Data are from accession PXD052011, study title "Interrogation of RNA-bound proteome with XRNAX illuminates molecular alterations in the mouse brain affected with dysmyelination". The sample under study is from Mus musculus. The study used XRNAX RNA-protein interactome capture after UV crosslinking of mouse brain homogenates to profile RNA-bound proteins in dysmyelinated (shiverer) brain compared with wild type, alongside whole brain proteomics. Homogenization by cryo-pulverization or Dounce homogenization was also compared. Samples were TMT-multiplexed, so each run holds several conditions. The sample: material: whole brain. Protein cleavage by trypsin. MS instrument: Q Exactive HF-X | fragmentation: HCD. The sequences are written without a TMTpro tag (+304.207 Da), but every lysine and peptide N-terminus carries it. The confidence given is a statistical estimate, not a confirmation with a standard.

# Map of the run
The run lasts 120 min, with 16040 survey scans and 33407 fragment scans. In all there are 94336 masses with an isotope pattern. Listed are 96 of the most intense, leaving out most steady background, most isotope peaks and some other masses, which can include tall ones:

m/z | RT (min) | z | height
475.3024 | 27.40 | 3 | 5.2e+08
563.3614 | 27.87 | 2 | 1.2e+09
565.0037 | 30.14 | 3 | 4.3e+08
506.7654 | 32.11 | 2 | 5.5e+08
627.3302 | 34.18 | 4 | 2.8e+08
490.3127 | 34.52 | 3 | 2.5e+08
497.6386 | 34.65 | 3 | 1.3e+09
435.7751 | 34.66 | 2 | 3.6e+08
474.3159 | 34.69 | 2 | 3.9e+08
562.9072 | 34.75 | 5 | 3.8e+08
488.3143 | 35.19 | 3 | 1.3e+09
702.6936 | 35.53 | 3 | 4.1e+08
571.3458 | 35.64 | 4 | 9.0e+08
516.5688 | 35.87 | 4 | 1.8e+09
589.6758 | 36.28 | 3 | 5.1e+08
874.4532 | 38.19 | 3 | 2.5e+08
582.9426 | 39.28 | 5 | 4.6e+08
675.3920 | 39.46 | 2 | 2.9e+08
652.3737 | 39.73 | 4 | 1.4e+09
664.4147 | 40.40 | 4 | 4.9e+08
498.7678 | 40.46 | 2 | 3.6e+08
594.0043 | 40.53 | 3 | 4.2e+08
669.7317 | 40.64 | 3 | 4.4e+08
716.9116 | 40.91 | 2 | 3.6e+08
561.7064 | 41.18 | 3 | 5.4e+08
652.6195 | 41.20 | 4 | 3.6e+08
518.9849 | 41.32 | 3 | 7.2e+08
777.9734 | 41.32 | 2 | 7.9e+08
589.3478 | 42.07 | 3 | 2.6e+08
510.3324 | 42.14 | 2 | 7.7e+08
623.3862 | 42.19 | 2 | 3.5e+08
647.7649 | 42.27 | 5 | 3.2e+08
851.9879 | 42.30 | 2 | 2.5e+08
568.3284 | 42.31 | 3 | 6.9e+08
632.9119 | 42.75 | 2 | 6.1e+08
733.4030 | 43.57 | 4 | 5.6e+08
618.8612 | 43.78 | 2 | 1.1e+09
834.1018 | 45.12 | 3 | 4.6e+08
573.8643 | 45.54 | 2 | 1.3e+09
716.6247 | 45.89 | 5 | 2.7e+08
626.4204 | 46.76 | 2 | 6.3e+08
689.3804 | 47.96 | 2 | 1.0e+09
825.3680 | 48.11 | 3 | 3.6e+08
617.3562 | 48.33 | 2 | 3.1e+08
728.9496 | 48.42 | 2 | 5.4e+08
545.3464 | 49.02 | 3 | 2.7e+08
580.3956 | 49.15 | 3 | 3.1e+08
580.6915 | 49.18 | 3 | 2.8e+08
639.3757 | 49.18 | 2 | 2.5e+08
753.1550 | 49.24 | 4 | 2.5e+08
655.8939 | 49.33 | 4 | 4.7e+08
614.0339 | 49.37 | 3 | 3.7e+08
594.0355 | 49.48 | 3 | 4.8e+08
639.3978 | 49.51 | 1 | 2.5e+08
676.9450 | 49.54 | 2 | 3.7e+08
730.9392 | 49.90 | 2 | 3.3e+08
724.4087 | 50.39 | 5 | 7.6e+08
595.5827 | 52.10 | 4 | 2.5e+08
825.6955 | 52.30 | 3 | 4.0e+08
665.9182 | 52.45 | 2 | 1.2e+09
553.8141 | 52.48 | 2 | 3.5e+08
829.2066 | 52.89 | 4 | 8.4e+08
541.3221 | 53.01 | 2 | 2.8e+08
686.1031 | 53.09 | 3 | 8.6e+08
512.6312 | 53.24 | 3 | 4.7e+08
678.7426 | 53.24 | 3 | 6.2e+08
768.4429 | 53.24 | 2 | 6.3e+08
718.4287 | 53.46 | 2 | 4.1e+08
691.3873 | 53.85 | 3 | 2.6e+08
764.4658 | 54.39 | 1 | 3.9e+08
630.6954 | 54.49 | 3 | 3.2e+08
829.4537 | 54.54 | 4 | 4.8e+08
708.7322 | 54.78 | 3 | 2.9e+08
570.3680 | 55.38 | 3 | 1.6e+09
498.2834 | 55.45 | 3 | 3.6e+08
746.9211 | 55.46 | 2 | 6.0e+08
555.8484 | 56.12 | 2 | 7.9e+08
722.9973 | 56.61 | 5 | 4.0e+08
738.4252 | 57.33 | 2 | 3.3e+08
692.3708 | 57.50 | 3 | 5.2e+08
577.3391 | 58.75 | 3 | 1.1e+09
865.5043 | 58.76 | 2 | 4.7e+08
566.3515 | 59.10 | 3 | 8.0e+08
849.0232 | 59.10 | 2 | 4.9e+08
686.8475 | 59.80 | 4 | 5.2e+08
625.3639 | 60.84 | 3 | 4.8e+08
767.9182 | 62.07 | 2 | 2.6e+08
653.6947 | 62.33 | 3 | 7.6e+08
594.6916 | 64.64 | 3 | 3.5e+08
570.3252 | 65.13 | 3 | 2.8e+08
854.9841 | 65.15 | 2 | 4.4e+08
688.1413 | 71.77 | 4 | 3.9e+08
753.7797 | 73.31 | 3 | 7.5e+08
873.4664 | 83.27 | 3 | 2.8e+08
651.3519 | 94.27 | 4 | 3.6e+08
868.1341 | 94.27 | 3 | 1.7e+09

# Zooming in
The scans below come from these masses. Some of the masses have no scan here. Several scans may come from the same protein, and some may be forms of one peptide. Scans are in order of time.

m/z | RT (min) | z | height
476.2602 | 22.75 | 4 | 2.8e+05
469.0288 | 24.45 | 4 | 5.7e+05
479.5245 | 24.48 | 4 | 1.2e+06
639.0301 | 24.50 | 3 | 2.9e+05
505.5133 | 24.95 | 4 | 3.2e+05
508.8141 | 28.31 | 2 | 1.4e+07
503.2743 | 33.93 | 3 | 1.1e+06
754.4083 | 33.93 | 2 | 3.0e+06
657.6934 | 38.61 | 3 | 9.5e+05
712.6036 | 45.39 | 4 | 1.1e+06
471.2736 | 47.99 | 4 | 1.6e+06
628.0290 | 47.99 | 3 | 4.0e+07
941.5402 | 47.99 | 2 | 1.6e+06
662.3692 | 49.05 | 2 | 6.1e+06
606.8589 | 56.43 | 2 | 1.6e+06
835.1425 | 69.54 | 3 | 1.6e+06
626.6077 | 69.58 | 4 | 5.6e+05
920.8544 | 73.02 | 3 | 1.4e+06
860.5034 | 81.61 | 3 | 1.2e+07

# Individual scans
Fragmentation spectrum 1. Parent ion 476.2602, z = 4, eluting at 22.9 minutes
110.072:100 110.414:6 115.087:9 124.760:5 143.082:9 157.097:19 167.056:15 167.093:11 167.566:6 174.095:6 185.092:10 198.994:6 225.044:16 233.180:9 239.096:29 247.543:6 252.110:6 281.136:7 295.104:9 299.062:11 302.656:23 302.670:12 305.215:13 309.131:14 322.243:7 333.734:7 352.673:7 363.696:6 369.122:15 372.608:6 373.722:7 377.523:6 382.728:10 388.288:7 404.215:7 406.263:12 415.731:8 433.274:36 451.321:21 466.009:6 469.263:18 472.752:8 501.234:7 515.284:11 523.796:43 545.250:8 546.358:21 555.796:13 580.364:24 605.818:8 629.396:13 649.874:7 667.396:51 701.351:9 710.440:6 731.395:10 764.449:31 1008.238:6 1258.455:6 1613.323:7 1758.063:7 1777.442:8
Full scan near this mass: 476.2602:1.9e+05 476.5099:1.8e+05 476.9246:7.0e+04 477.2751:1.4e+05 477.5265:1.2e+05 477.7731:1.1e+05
Ion assignments: [(110.072, "imm(H)"), (667.396, "y3"), (433.274, "b1"), (764.449, "y4"), (580.364, "y2"), (546.358, "b2"), (451.321, "y1"), (309.131, "HNG internal"), (305.215, "cleaved tag"), (629.396, "b3-CH4SO"), (382.728, "y4 2+"), (415.731, "b4 2+"), (472.752, "b5 2+"), (373.722, "y4-H2O 2+")]
Peptide: QLM[Oxidation]HNGHPSEK (confidence 0.99)

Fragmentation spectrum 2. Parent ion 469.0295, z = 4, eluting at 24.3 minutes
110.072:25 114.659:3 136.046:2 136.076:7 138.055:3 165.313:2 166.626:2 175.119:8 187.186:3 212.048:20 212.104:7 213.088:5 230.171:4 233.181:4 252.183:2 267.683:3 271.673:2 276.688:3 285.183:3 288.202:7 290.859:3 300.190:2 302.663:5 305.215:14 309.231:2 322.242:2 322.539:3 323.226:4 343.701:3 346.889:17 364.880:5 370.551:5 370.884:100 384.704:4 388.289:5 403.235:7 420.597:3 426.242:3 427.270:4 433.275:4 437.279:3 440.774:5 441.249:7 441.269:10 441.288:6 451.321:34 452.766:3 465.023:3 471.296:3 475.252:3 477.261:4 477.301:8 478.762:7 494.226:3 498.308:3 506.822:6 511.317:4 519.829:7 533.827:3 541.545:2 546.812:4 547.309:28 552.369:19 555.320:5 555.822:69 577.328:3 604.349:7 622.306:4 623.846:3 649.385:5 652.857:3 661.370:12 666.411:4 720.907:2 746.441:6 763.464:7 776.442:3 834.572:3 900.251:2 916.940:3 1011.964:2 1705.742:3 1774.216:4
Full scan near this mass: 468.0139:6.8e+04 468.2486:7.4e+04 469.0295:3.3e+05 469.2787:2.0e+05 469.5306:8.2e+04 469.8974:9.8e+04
Ion assignments: [(370.884, "b7 3+"), (555.822, "b7 2+"), (451.321, "y1"), (547.309, "b7-NH3 2+"), (552.369, "y2"), (305.215, "cleaved tag"), (661.370, "b9 2+"), (441.269, "b5-NH3 2+"), (403.235, "b8 3+"), (763.464, "y4"), (212.104, "PN internal"), (441.249, "b9 3+"), (604.349, "b8 2+"), (746.441, "y4-NH3"), (213.088, "PD internal"), (649.385, "y3-NH3"), (440.774, "b5-H2O 2+"), (666.411, "y3"), (546.812, "b7-H2O 2+"), (498.308, "b6 2+"), (652.857, "b9-NH3 2+"), (494.226, "PPSPD internal"), (267.683, "y2-H2O 2+"), (276.688, "y2 2+"), (300.190, "b5 3+")]
Peptide: RRPPSPDPNTK (confidence 0.98)

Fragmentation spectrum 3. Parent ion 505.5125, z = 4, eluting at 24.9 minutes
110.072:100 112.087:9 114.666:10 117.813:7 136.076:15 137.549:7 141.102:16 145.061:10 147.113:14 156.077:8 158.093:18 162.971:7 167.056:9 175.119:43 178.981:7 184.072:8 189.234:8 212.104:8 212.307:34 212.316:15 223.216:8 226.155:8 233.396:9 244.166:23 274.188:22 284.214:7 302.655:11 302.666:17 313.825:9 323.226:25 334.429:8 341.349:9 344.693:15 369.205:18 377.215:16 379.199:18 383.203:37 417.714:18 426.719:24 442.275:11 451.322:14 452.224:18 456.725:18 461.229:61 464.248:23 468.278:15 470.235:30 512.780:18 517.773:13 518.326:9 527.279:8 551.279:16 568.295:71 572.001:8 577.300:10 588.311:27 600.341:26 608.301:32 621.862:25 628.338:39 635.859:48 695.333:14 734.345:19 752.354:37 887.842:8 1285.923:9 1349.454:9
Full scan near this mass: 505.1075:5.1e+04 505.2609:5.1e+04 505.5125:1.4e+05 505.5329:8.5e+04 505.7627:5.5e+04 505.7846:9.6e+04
Ion assignments: [(110.072, "imm(H)"), (568.295, "b8-H2O 2+"), (461.229, "b6-H2O 2+"), (175.119, "y1"), (628.338, "b3"), (383.203, "b4 2+"), (752.354, "y8"), (608.301, "y6"), (470.235, "b6 2+"), (600.341, "a3"), (426.719, "b5 2+"), (464.248, "y4"), (734.345, "y8-H2O"), (158.093, "y1-NH3"), (417.714, "b5-H2O 2+"), (551.279, "y5"), (377.215, "y3"), (695.333, "y7"), (517.773, "b7-H2O 2+"), (442.275, "b1"), (145.061, "GS internal"), (577.300, "b8 2+"), (313.825, "b6 3+"), (112.087, "imm(R-NH3)")]
Peptide: HADHSSLTLGSGSSTTR via the M+1 peak (confidence 0.99)

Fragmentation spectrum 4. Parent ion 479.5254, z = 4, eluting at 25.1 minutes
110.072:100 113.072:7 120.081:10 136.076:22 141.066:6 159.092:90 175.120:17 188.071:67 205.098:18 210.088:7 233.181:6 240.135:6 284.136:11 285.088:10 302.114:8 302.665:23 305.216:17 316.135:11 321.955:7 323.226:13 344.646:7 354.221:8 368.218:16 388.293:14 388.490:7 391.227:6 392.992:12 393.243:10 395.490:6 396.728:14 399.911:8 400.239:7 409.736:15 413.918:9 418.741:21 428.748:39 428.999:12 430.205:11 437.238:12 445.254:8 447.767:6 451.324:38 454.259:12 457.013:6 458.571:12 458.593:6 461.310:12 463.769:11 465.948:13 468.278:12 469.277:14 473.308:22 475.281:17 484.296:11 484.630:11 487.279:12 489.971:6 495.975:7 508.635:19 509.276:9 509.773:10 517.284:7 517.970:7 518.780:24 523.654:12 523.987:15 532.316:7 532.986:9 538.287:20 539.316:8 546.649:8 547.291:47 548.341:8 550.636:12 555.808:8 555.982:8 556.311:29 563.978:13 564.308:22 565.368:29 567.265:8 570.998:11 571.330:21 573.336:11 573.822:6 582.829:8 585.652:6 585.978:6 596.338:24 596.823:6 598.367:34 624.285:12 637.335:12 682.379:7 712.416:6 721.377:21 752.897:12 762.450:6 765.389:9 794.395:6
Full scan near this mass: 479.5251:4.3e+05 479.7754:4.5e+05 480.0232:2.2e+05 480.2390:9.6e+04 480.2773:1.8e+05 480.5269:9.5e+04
Ion assignments: [(110.072, "imm(H)"), (547.291, "b8 2+"), (451.324, "y1"), (598.367, "b3"), (565.368, "y2"), (518.780, "b7 2+"), (418.741, "b5 2+"), (538.287, "b8-H2O 2+"), (305.216, "cleaved tag"), (368.218, "b4 2+"), (409.736, "b5-H2O 2+"), (461.310, "b2"), (454.259, "b6 2+"), (509.773, "b7-H2O 2+"), (548.341, "y2-NH3"), (445.254, "b6-H2O 2+"), (596.823, "b9 2+")]
Peptide: VGHHTAEGVGTNK (confidence 0.99)

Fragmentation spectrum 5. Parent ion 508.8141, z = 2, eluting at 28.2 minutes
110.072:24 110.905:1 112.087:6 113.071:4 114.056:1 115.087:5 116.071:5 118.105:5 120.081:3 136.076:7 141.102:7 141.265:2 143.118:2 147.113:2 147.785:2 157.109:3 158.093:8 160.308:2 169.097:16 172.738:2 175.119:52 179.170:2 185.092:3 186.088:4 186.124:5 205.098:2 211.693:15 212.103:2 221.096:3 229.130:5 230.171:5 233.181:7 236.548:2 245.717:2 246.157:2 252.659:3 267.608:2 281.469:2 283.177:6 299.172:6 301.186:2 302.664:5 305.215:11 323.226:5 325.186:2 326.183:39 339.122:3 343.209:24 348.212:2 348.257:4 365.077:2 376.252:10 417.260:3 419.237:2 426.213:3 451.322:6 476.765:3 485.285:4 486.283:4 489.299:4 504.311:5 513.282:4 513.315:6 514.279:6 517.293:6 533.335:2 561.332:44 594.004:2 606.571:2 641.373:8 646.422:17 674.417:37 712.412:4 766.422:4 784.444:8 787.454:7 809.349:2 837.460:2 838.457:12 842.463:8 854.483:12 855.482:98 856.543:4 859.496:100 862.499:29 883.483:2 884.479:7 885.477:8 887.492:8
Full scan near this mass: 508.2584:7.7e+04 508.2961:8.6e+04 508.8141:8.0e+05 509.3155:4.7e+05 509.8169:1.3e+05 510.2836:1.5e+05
Ion assignments: [(175.119, "y1"), (561.332, "b3"), (326.183, "y3-NH3"), (674.417, "b4"), (343.209, "y3"), (646.422, "a4"), (305.215, "cleaved tag"), (376.252, "b1"), (158.093, "y1-NH3"), (641.373, "y6"), (513.315, "y5"), (112.087, "imm(R-NH3)"), (299.172, "QGI internal"), (504.311, "b2"), (229.130, "y2-NH3"), (348.257, "a1"), (157.109, "y1-H2O"), (533.335, "a3"), (246.157, "y2")]
Peptide: AQGIPAR (confidence 0.98)

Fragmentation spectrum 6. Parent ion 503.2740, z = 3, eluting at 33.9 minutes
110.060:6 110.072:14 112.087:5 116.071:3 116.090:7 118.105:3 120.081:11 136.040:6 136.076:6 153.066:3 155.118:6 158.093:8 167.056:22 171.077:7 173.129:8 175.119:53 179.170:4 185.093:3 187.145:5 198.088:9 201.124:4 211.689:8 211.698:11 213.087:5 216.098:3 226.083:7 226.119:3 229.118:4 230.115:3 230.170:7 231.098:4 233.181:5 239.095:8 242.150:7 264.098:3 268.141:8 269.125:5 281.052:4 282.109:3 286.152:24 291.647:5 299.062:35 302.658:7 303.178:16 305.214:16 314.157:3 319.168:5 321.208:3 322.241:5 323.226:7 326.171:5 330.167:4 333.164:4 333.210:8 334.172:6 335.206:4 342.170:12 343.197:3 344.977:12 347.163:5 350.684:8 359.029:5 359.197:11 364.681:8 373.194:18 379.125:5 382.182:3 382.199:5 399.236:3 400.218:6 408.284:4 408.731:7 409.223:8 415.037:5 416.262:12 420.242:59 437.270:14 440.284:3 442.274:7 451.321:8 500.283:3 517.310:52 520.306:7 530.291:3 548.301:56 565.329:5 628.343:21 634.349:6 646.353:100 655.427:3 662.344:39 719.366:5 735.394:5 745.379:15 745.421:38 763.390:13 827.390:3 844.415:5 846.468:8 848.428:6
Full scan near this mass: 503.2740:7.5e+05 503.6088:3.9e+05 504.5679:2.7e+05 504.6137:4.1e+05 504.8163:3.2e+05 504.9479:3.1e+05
Ion assignments: [(646.353, "y5"), (420.242, "b1"), (548.301, "b2"), (175.119, "y1"), (517.310, "y4"), (662.344, "b3"), (745.421, "y6"), (286.152, "y2-NH3"), (628.343, "y5-H2O"), (303.178, "y2"), (305.214, "cleaved tag"), (745.379, "b4-H2O"), (763.390, "b4"), (416.262, "y3"), (198.088, "NT-H2O internal"), (158.093, "y1-NH3"), (846.468, "y7"), (173.129, "TV-CO internal"), (242.150, "LQ internal"), (520.306, "a2"), (634.349, "a3"), (213.087, "ET-H2O internal"), (735.394, "a4"), (112.087, "imm(R-NH3)"), (231.098, "ET internal"), (201.124, "TV internal"), (229.118, "VE internal"), (330.167, "TVE internal"), (399.236, "y3-NH3"), (530.291, "b2-H2O"), (343.197, "TLQ internal"), (500.283, "y4-NH3"), (216.098, "NT internal")]
Peptide: DQNTVETLQR (confidence 0.99)

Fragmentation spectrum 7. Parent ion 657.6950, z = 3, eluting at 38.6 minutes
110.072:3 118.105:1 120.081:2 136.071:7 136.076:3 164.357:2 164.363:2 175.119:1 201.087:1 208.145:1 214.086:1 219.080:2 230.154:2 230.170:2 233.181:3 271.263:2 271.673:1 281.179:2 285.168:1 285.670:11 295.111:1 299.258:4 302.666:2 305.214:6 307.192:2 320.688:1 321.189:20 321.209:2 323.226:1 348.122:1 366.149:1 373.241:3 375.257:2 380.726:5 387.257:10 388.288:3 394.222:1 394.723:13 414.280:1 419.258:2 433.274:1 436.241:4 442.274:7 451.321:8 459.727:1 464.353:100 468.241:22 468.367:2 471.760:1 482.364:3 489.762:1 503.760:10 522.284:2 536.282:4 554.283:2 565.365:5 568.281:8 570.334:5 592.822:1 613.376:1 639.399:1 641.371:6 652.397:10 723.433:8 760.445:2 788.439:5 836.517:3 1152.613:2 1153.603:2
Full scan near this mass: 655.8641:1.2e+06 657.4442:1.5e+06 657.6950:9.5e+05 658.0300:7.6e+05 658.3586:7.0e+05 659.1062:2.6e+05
Ion assignments: [(468.241, "b5 2+"), (321.189, "b3 2+"), (394.723, "b4 2+"), (285.670, "b2 2+"), (652.397, "y3"), (503.760, "b6 2+"), (723.433, "y4"), (451.321, "y1"), (568.281, "b7 2+"), (442.274, "b1"), (641.371, "b3"), (305.214, "cleaved tag"), (565.365, "y2"), (788.439, "b4"), (570.334, "b2"), (836.517, "y5"), (110.072, "imm(H)"), (120.081, "imm(F)"), (760.445, "a4"), (219.080, "M[Oxidation]A internal"), (366.149, "AFM[Oxidation] internal"), (414.280, "a1"), (295.111, "FM[Oxidation] internal"), (348.122, "M[Oxidation]AE internal"), (201.087, "AE internal"), (459.727, "b5-NH3 2+"), (613.376, "a3")]
Peptide: HQAFM[Oxidation]AELASNK (confidence 0.99)

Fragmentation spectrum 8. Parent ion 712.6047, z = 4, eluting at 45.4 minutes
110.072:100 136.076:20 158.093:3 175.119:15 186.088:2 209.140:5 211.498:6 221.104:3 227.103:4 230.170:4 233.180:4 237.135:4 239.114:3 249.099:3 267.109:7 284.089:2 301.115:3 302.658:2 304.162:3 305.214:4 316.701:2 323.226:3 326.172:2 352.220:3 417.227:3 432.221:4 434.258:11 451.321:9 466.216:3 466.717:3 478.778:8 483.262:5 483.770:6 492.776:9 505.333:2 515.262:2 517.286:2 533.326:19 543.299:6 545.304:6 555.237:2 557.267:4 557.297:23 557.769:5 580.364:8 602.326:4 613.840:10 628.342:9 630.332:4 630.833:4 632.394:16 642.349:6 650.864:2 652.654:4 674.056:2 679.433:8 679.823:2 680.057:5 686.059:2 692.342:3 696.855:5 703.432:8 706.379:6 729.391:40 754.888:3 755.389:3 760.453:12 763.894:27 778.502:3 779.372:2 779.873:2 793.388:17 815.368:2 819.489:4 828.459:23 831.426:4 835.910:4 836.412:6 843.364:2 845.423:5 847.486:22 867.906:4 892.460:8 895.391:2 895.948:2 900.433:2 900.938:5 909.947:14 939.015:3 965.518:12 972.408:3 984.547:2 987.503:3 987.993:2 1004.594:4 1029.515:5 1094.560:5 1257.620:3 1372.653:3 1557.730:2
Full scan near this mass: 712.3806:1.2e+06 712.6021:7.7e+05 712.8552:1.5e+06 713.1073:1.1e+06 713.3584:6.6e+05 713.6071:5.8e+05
Ion assignments: [(110.072, "imm(H)"), (729.391, "y6-CH4SO"), (763.894, "b12 2+"), (557.297, "b8 2+"), (828.459, "y7-CH4SO"), (847.486, "b6"), (136.076, "imm(Y)"), (533.326, "b2"), (793.388, "y6"), (632.394, "b3"), (175.119, "y1"), (909.947, "b14 2+"), (965.518, "y8-CH4SO"), (760.453, "b5"), (434.258, "b1"), (613.840, "b9 2+"), (628.342, "y5-CH4SO"), (492.776, "b7 2+"), (703.432, "b4"), (892.460, "y7"), (267.109, "HE internal"), (706.379, "b11 2+"), (642.349, "b10 2+"), (483.770, "b7-H2O 2+"), (545.304, "y4"), (836.412, "b13-H2O 2+"), (1094.560, "y9-CH4SO"), (900.938, "b14-H2O 2+"), (1029.515, "y8"), (845.423, "b13 2+"), (209.140, "HV-CO internal"), (483.262, "y8-CH4SO 2+"), (305.214, "cleaved tag"), (819.489, "a6"), (652.654, "b15 3+"), (237.135, "HV internal"), (835.910, "y14-CH4SO 2+"), (432.221, "y3"), (867.906, "y14 2+"), (249.099, "HE-H2O internal"), (239.114, "HE-CO internal"), (1257.620, "y10-CH4SO"), (301.115, "GQD internal"), (158.093, "y1-NH3"), (304.162, "y2"), (692.342, "y5"), (1372.653, "y11-CH4SO"), (755.389, "b12-H2O 2+ iso1"), (754.888, "b12-H2O 2+"), (984.547, "b7"), (505.333, "a2"), (515.262, "y8 2+"), (1557.730, "y13-CH4SO"), (186.088, "GQ internal")]
Peptide: EVVAGSHELGQDYEHVTM[Oxidation]LQER (confidence 0.99)

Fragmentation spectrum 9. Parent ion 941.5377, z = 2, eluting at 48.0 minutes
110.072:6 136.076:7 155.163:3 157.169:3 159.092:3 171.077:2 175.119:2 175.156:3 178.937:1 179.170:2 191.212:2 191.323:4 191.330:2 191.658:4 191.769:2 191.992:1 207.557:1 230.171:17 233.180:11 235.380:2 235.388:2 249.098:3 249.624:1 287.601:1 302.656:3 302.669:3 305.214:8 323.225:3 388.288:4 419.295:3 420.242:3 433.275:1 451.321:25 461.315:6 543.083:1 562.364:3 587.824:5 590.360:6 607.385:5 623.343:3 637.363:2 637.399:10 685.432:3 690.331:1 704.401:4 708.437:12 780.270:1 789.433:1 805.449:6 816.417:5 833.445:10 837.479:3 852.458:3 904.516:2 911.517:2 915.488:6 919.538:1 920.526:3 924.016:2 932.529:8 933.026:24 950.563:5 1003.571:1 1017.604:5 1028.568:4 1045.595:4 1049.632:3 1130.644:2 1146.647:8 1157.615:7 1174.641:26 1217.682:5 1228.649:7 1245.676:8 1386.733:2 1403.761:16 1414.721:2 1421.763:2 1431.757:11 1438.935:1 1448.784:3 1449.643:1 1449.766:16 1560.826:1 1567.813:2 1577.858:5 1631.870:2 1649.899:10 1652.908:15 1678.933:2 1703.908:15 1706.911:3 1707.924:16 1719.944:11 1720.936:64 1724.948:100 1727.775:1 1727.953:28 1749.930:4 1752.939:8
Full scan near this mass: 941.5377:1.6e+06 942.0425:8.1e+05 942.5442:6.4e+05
Ion assignments: [(1174.641, "b7"), (451.321, "y1"), (933.026, "precursor-NH3 2+"), (1403.761, "y9-H2O"), (708.437, "y3"), (1431.757, "b9"), (833.445, "b4"), (637.399, "y2"), (1245.676, "b8"), (305.214, "cleaved tag"), (1146.647, "a7"), (1157.615, "b7-NH3"), (1228.649, "b8-NH3"), (805.449, "a4"), (461.315, "b1"), (590.360, "b2"), (915.488, "b5-NH3"), (1217.682, "a8"), (1017.604, "a6"), (587.824, "b7 2+"), (816.417, "b4-NH3"), (950.563, "y5"), (704.401, "b3"), (1045.595, "b6"), (1028.568, "b6-NH3"), (562.364, "a2"), (159.092, "imm(W)"), (1049.632, "y6"), (623.343, "b8 2+"), (837.479, "y4"), (1414.721, "b9-NH3"), (1421.763, "y9")]
Peptide: RENEVLEAWK (confidence 0.99)

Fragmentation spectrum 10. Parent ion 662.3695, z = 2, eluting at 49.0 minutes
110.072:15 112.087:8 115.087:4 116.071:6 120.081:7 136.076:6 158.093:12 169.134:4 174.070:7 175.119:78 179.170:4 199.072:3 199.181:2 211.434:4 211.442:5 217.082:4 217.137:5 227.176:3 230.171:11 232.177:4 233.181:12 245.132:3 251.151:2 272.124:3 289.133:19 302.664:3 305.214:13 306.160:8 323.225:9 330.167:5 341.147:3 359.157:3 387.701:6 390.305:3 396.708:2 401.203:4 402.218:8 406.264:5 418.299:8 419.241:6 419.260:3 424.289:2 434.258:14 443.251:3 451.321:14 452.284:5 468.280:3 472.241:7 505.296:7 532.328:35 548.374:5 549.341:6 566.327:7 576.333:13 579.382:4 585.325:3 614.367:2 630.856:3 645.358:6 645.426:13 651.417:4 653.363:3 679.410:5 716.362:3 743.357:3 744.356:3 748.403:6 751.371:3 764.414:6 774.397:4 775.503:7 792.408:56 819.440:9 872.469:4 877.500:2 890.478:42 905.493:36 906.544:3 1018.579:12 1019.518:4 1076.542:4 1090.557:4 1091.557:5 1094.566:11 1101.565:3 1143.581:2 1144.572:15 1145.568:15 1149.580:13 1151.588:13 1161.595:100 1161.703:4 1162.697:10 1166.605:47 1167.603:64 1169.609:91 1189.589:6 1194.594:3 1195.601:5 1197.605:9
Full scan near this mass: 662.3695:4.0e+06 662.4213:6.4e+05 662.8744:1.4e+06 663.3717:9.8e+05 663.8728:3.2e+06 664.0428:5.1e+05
Ion assignments: [(175.119, "y1"), (792.408, "b5"), (890.478, "y8"), (905.493, "b6"), (532.328, "y4"), (289.133, "y2-NH3"), (434.258, "b1"), (305.214, "cleaved tag"), (576.333, "b3"), (1018.579, "b7"), (158.093, "y1-NH3"), (819.440, "y7"), (402.218, "y3-NH3"), (112.087, "imm(R-NH3)"), (306.160, "y2"), (505.296, "b2"), (748.403, "y6"), (419.241, "y3"), (764.414, "a5"), (645.358, "b4-H2O"), (406.264, "a1"), (330.167, "SEL internal"), (774.397, "b5-H2O"), (401.203, "ASEL internal"), (872.469, "y8-H2O"), (359.157, "AASE internal"), (653.363, "precursor-H2O 2+"), (443.251, "SELL internal"), (877.500, "a6")]
Peptide: EAASELLMR (confidence 0.99)

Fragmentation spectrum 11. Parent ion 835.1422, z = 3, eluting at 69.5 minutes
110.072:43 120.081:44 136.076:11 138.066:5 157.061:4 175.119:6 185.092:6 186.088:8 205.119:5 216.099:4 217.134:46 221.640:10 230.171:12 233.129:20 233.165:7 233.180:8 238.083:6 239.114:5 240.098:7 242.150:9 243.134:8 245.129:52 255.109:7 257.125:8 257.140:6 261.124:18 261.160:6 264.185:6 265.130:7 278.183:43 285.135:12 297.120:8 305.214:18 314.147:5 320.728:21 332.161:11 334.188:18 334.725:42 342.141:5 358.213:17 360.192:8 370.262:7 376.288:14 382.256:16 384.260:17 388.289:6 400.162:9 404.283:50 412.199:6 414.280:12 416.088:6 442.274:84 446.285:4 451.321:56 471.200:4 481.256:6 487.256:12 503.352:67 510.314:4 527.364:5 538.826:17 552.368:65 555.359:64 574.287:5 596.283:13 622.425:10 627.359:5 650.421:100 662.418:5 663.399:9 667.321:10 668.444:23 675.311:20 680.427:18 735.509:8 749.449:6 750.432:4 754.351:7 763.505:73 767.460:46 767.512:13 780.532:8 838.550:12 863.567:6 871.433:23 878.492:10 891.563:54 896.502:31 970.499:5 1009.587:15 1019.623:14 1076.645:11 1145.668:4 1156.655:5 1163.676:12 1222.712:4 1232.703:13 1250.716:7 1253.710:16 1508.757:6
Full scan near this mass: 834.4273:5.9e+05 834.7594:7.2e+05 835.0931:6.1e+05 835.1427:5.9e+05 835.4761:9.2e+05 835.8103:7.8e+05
Ion assignments: [(650.421, "b3"), (763.505, "b4"), (503.352, "b2"), (552.368, "y2"), (451.321, "y1"), (891.563, "b5"), (245.129, "PF internal"), (404.283, "b1"), (217.134, "PF-CO internal"), (767.460, "y4"), (120.081, "imm(F)"), (896.502, "y5"), (680.427, "y3"), (305.214, "cleaved tag"), (358.213, "PFL internal"), (1253.710, "y8"), (1009.587, "y6"), (376.288, "a1"), (1019.623, "b6"), (1232.703, "b9-H2O"), (487.256, "PFLE internal"), (1163.676, "b8"), (332.161, "SPF internal"), (1076.645, "b7"), (878.492, "y5-H2O"), (622.425, "a3"), (242.150, "LQ internal"), (663.399, "y3-NH3"), (186.088, "QG internal"), (257.125, "QQ internal"), (735.509, "a4"), (243.134, "LE internal"), (233.165, "FL-CO internal"), (1250.716, "b9"), (261.160, "FL internal"), (749.449, "y4-H2O"), (185.092, "SP internal"), (863.567, "a5"), (627.359, "y8 2+"), (574.287, "PFLES internal"), (1156.655, "y7"), (662.418, "y3-H2O"), (314.147, "QQG internal"), (1222.712, "a9"), (1145.668, "b8-H2O"), (216.099, "SQ internal"), (750.432, "y4-NH3")]
Peptide: VVFLQQGSSPFLESQTK (confidence 0.99)

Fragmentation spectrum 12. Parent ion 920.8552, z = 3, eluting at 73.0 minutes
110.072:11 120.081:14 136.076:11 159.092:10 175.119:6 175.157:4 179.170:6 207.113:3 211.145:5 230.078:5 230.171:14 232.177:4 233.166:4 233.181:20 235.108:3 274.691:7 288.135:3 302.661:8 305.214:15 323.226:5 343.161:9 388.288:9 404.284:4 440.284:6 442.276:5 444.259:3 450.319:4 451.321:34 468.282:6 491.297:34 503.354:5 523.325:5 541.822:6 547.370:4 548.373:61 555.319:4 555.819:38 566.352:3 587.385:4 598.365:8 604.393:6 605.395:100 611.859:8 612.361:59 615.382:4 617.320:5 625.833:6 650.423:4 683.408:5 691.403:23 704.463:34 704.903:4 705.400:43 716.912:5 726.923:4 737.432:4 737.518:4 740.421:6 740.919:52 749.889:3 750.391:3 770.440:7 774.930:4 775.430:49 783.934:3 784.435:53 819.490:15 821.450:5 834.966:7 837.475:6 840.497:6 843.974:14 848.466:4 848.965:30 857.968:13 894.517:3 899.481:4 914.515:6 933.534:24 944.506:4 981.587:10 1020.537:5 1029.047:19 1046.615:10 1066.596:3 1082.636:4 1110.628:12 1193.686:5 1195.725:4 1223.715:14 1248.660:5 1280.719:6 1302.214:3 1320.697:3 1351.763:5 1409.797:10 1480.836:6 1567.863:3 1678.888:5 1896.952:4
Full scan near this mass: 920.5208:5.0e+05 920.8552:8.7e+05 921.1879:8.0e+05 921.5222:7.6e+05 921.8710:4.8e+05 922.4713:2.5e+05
Ion assignments: [(605.395, "y3"), (548.373, "y2"), (612.361, "b5 2+"), (784.435, "b8 2+"), (740.919, "b7 2+"), (775.430, "b8-H2O 2+"), (705.400, "b6 2+"), (555.819, "b4 2+"), (451.321, "y1"), (491.297, "b3 2+"), (704.463, "y4"), (848.965, "b9-H2O 2+"), (933.534, "y6"), (1029.047, "b12 2+"), (819.490, "y5"), (305.214, "cleaved tag"), (120.081, "imm(F)"), (1223.715, "b5"), (857.968, "b9 2+"), (1110.628, "b4"), (981.587, "b3"), (159.092, "imm(W)"), (1046.615, "y7"), (1409.797, "b6"), (343.161, "LND internal"), (274.691, "y2 2+"), (914.515, "b10 2+"), (1280.719, "y9"), (1480.836, "b7"), (1351.763, "y10"), (230.078, "ND internal"), (1020.537, "b12-NH3 2+"), (1193.686, "y8"), (737.518, "b1"), (1195.725, "a5"), (587.385, "y3-H2O"), (1082.636, "a4"), (207.113, "SF-CO internal"), (1567.863, "b8"), (235.108, "SF internal")]
Peptide: KEDELWASFLNDVGPK (confidence 0.99)

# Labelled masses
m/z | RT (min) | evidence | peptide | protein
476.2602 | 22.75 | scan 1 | QLM[Oxidation]HNGHPSEK | Sptbn1
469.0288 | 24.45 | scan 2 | RRPPSPDPNTK | Sptbn1
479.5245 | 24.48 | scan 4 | VGHHTAEGVGTNK | Stau1
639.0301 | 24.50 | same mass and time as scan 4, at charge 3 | VGHHTAEGVGTNK | Stau1
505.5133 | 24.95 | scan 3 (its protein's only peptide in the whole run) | HADHSSLTLGSGSSTTR via the M+1 peak | Huwe1 (rests on one peptide)
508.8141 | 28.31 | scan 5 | AQGIPAR | Cfdp1
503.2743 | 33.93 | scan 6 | DQNTVETLQR | Sptbn1
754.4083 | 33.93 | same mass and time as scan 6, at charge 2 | DQNTVETLQR | Sptbn1
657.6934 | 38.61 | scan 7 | HQAFM[Oxidation]AELASNK | Sptbn1
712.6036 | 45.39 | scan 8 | EVVAGSHELGQDYEHVTM[Oxidation]LQER | Sptbn1
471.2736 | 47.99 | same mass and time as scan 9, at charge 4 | RENEVLEAWK | Sptbn1
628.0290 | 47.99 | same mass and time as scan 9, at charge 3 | RENEVLEAWK | Sptbn1
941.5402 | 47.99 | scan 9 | RENEVLEAWK | Sptbn1
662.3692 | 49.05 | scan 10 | EAASELLMR | Sptbn1
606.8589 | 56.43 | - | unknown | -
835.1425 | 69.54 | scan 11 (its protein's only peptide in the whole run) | VVFLQQGSSPFLESQTK | Epb41l3 (rests on one peptide)
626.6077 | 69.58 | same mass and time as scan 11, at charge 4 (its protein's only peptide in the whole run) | VVFLQQGSSPFLESQTK | Epb41l3 (rests on one peptide)
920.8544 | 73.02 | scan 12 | KEDELWASFLNDVGPK | Cfdp1
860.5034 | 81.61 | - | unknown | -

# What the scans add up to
- Scans 1, 2, 6, 7, 8, 9 and 10: 7 peptides of Spectrin beta chain, non-erythrocytic 1 (Sptbn1, Q62261). These scans cover residues 914-924, 1262-1270, 1316-1327, 1718-1739, 1835-1844, 1885-1894 and 2098-2108 of its 2363 residues.
- Scans 5 and 12: 2 peptides of Craniofacial development protein 1 (Cfdp1, O88271). These scans cover residues 55-61 and 105-120 of its 295 residues.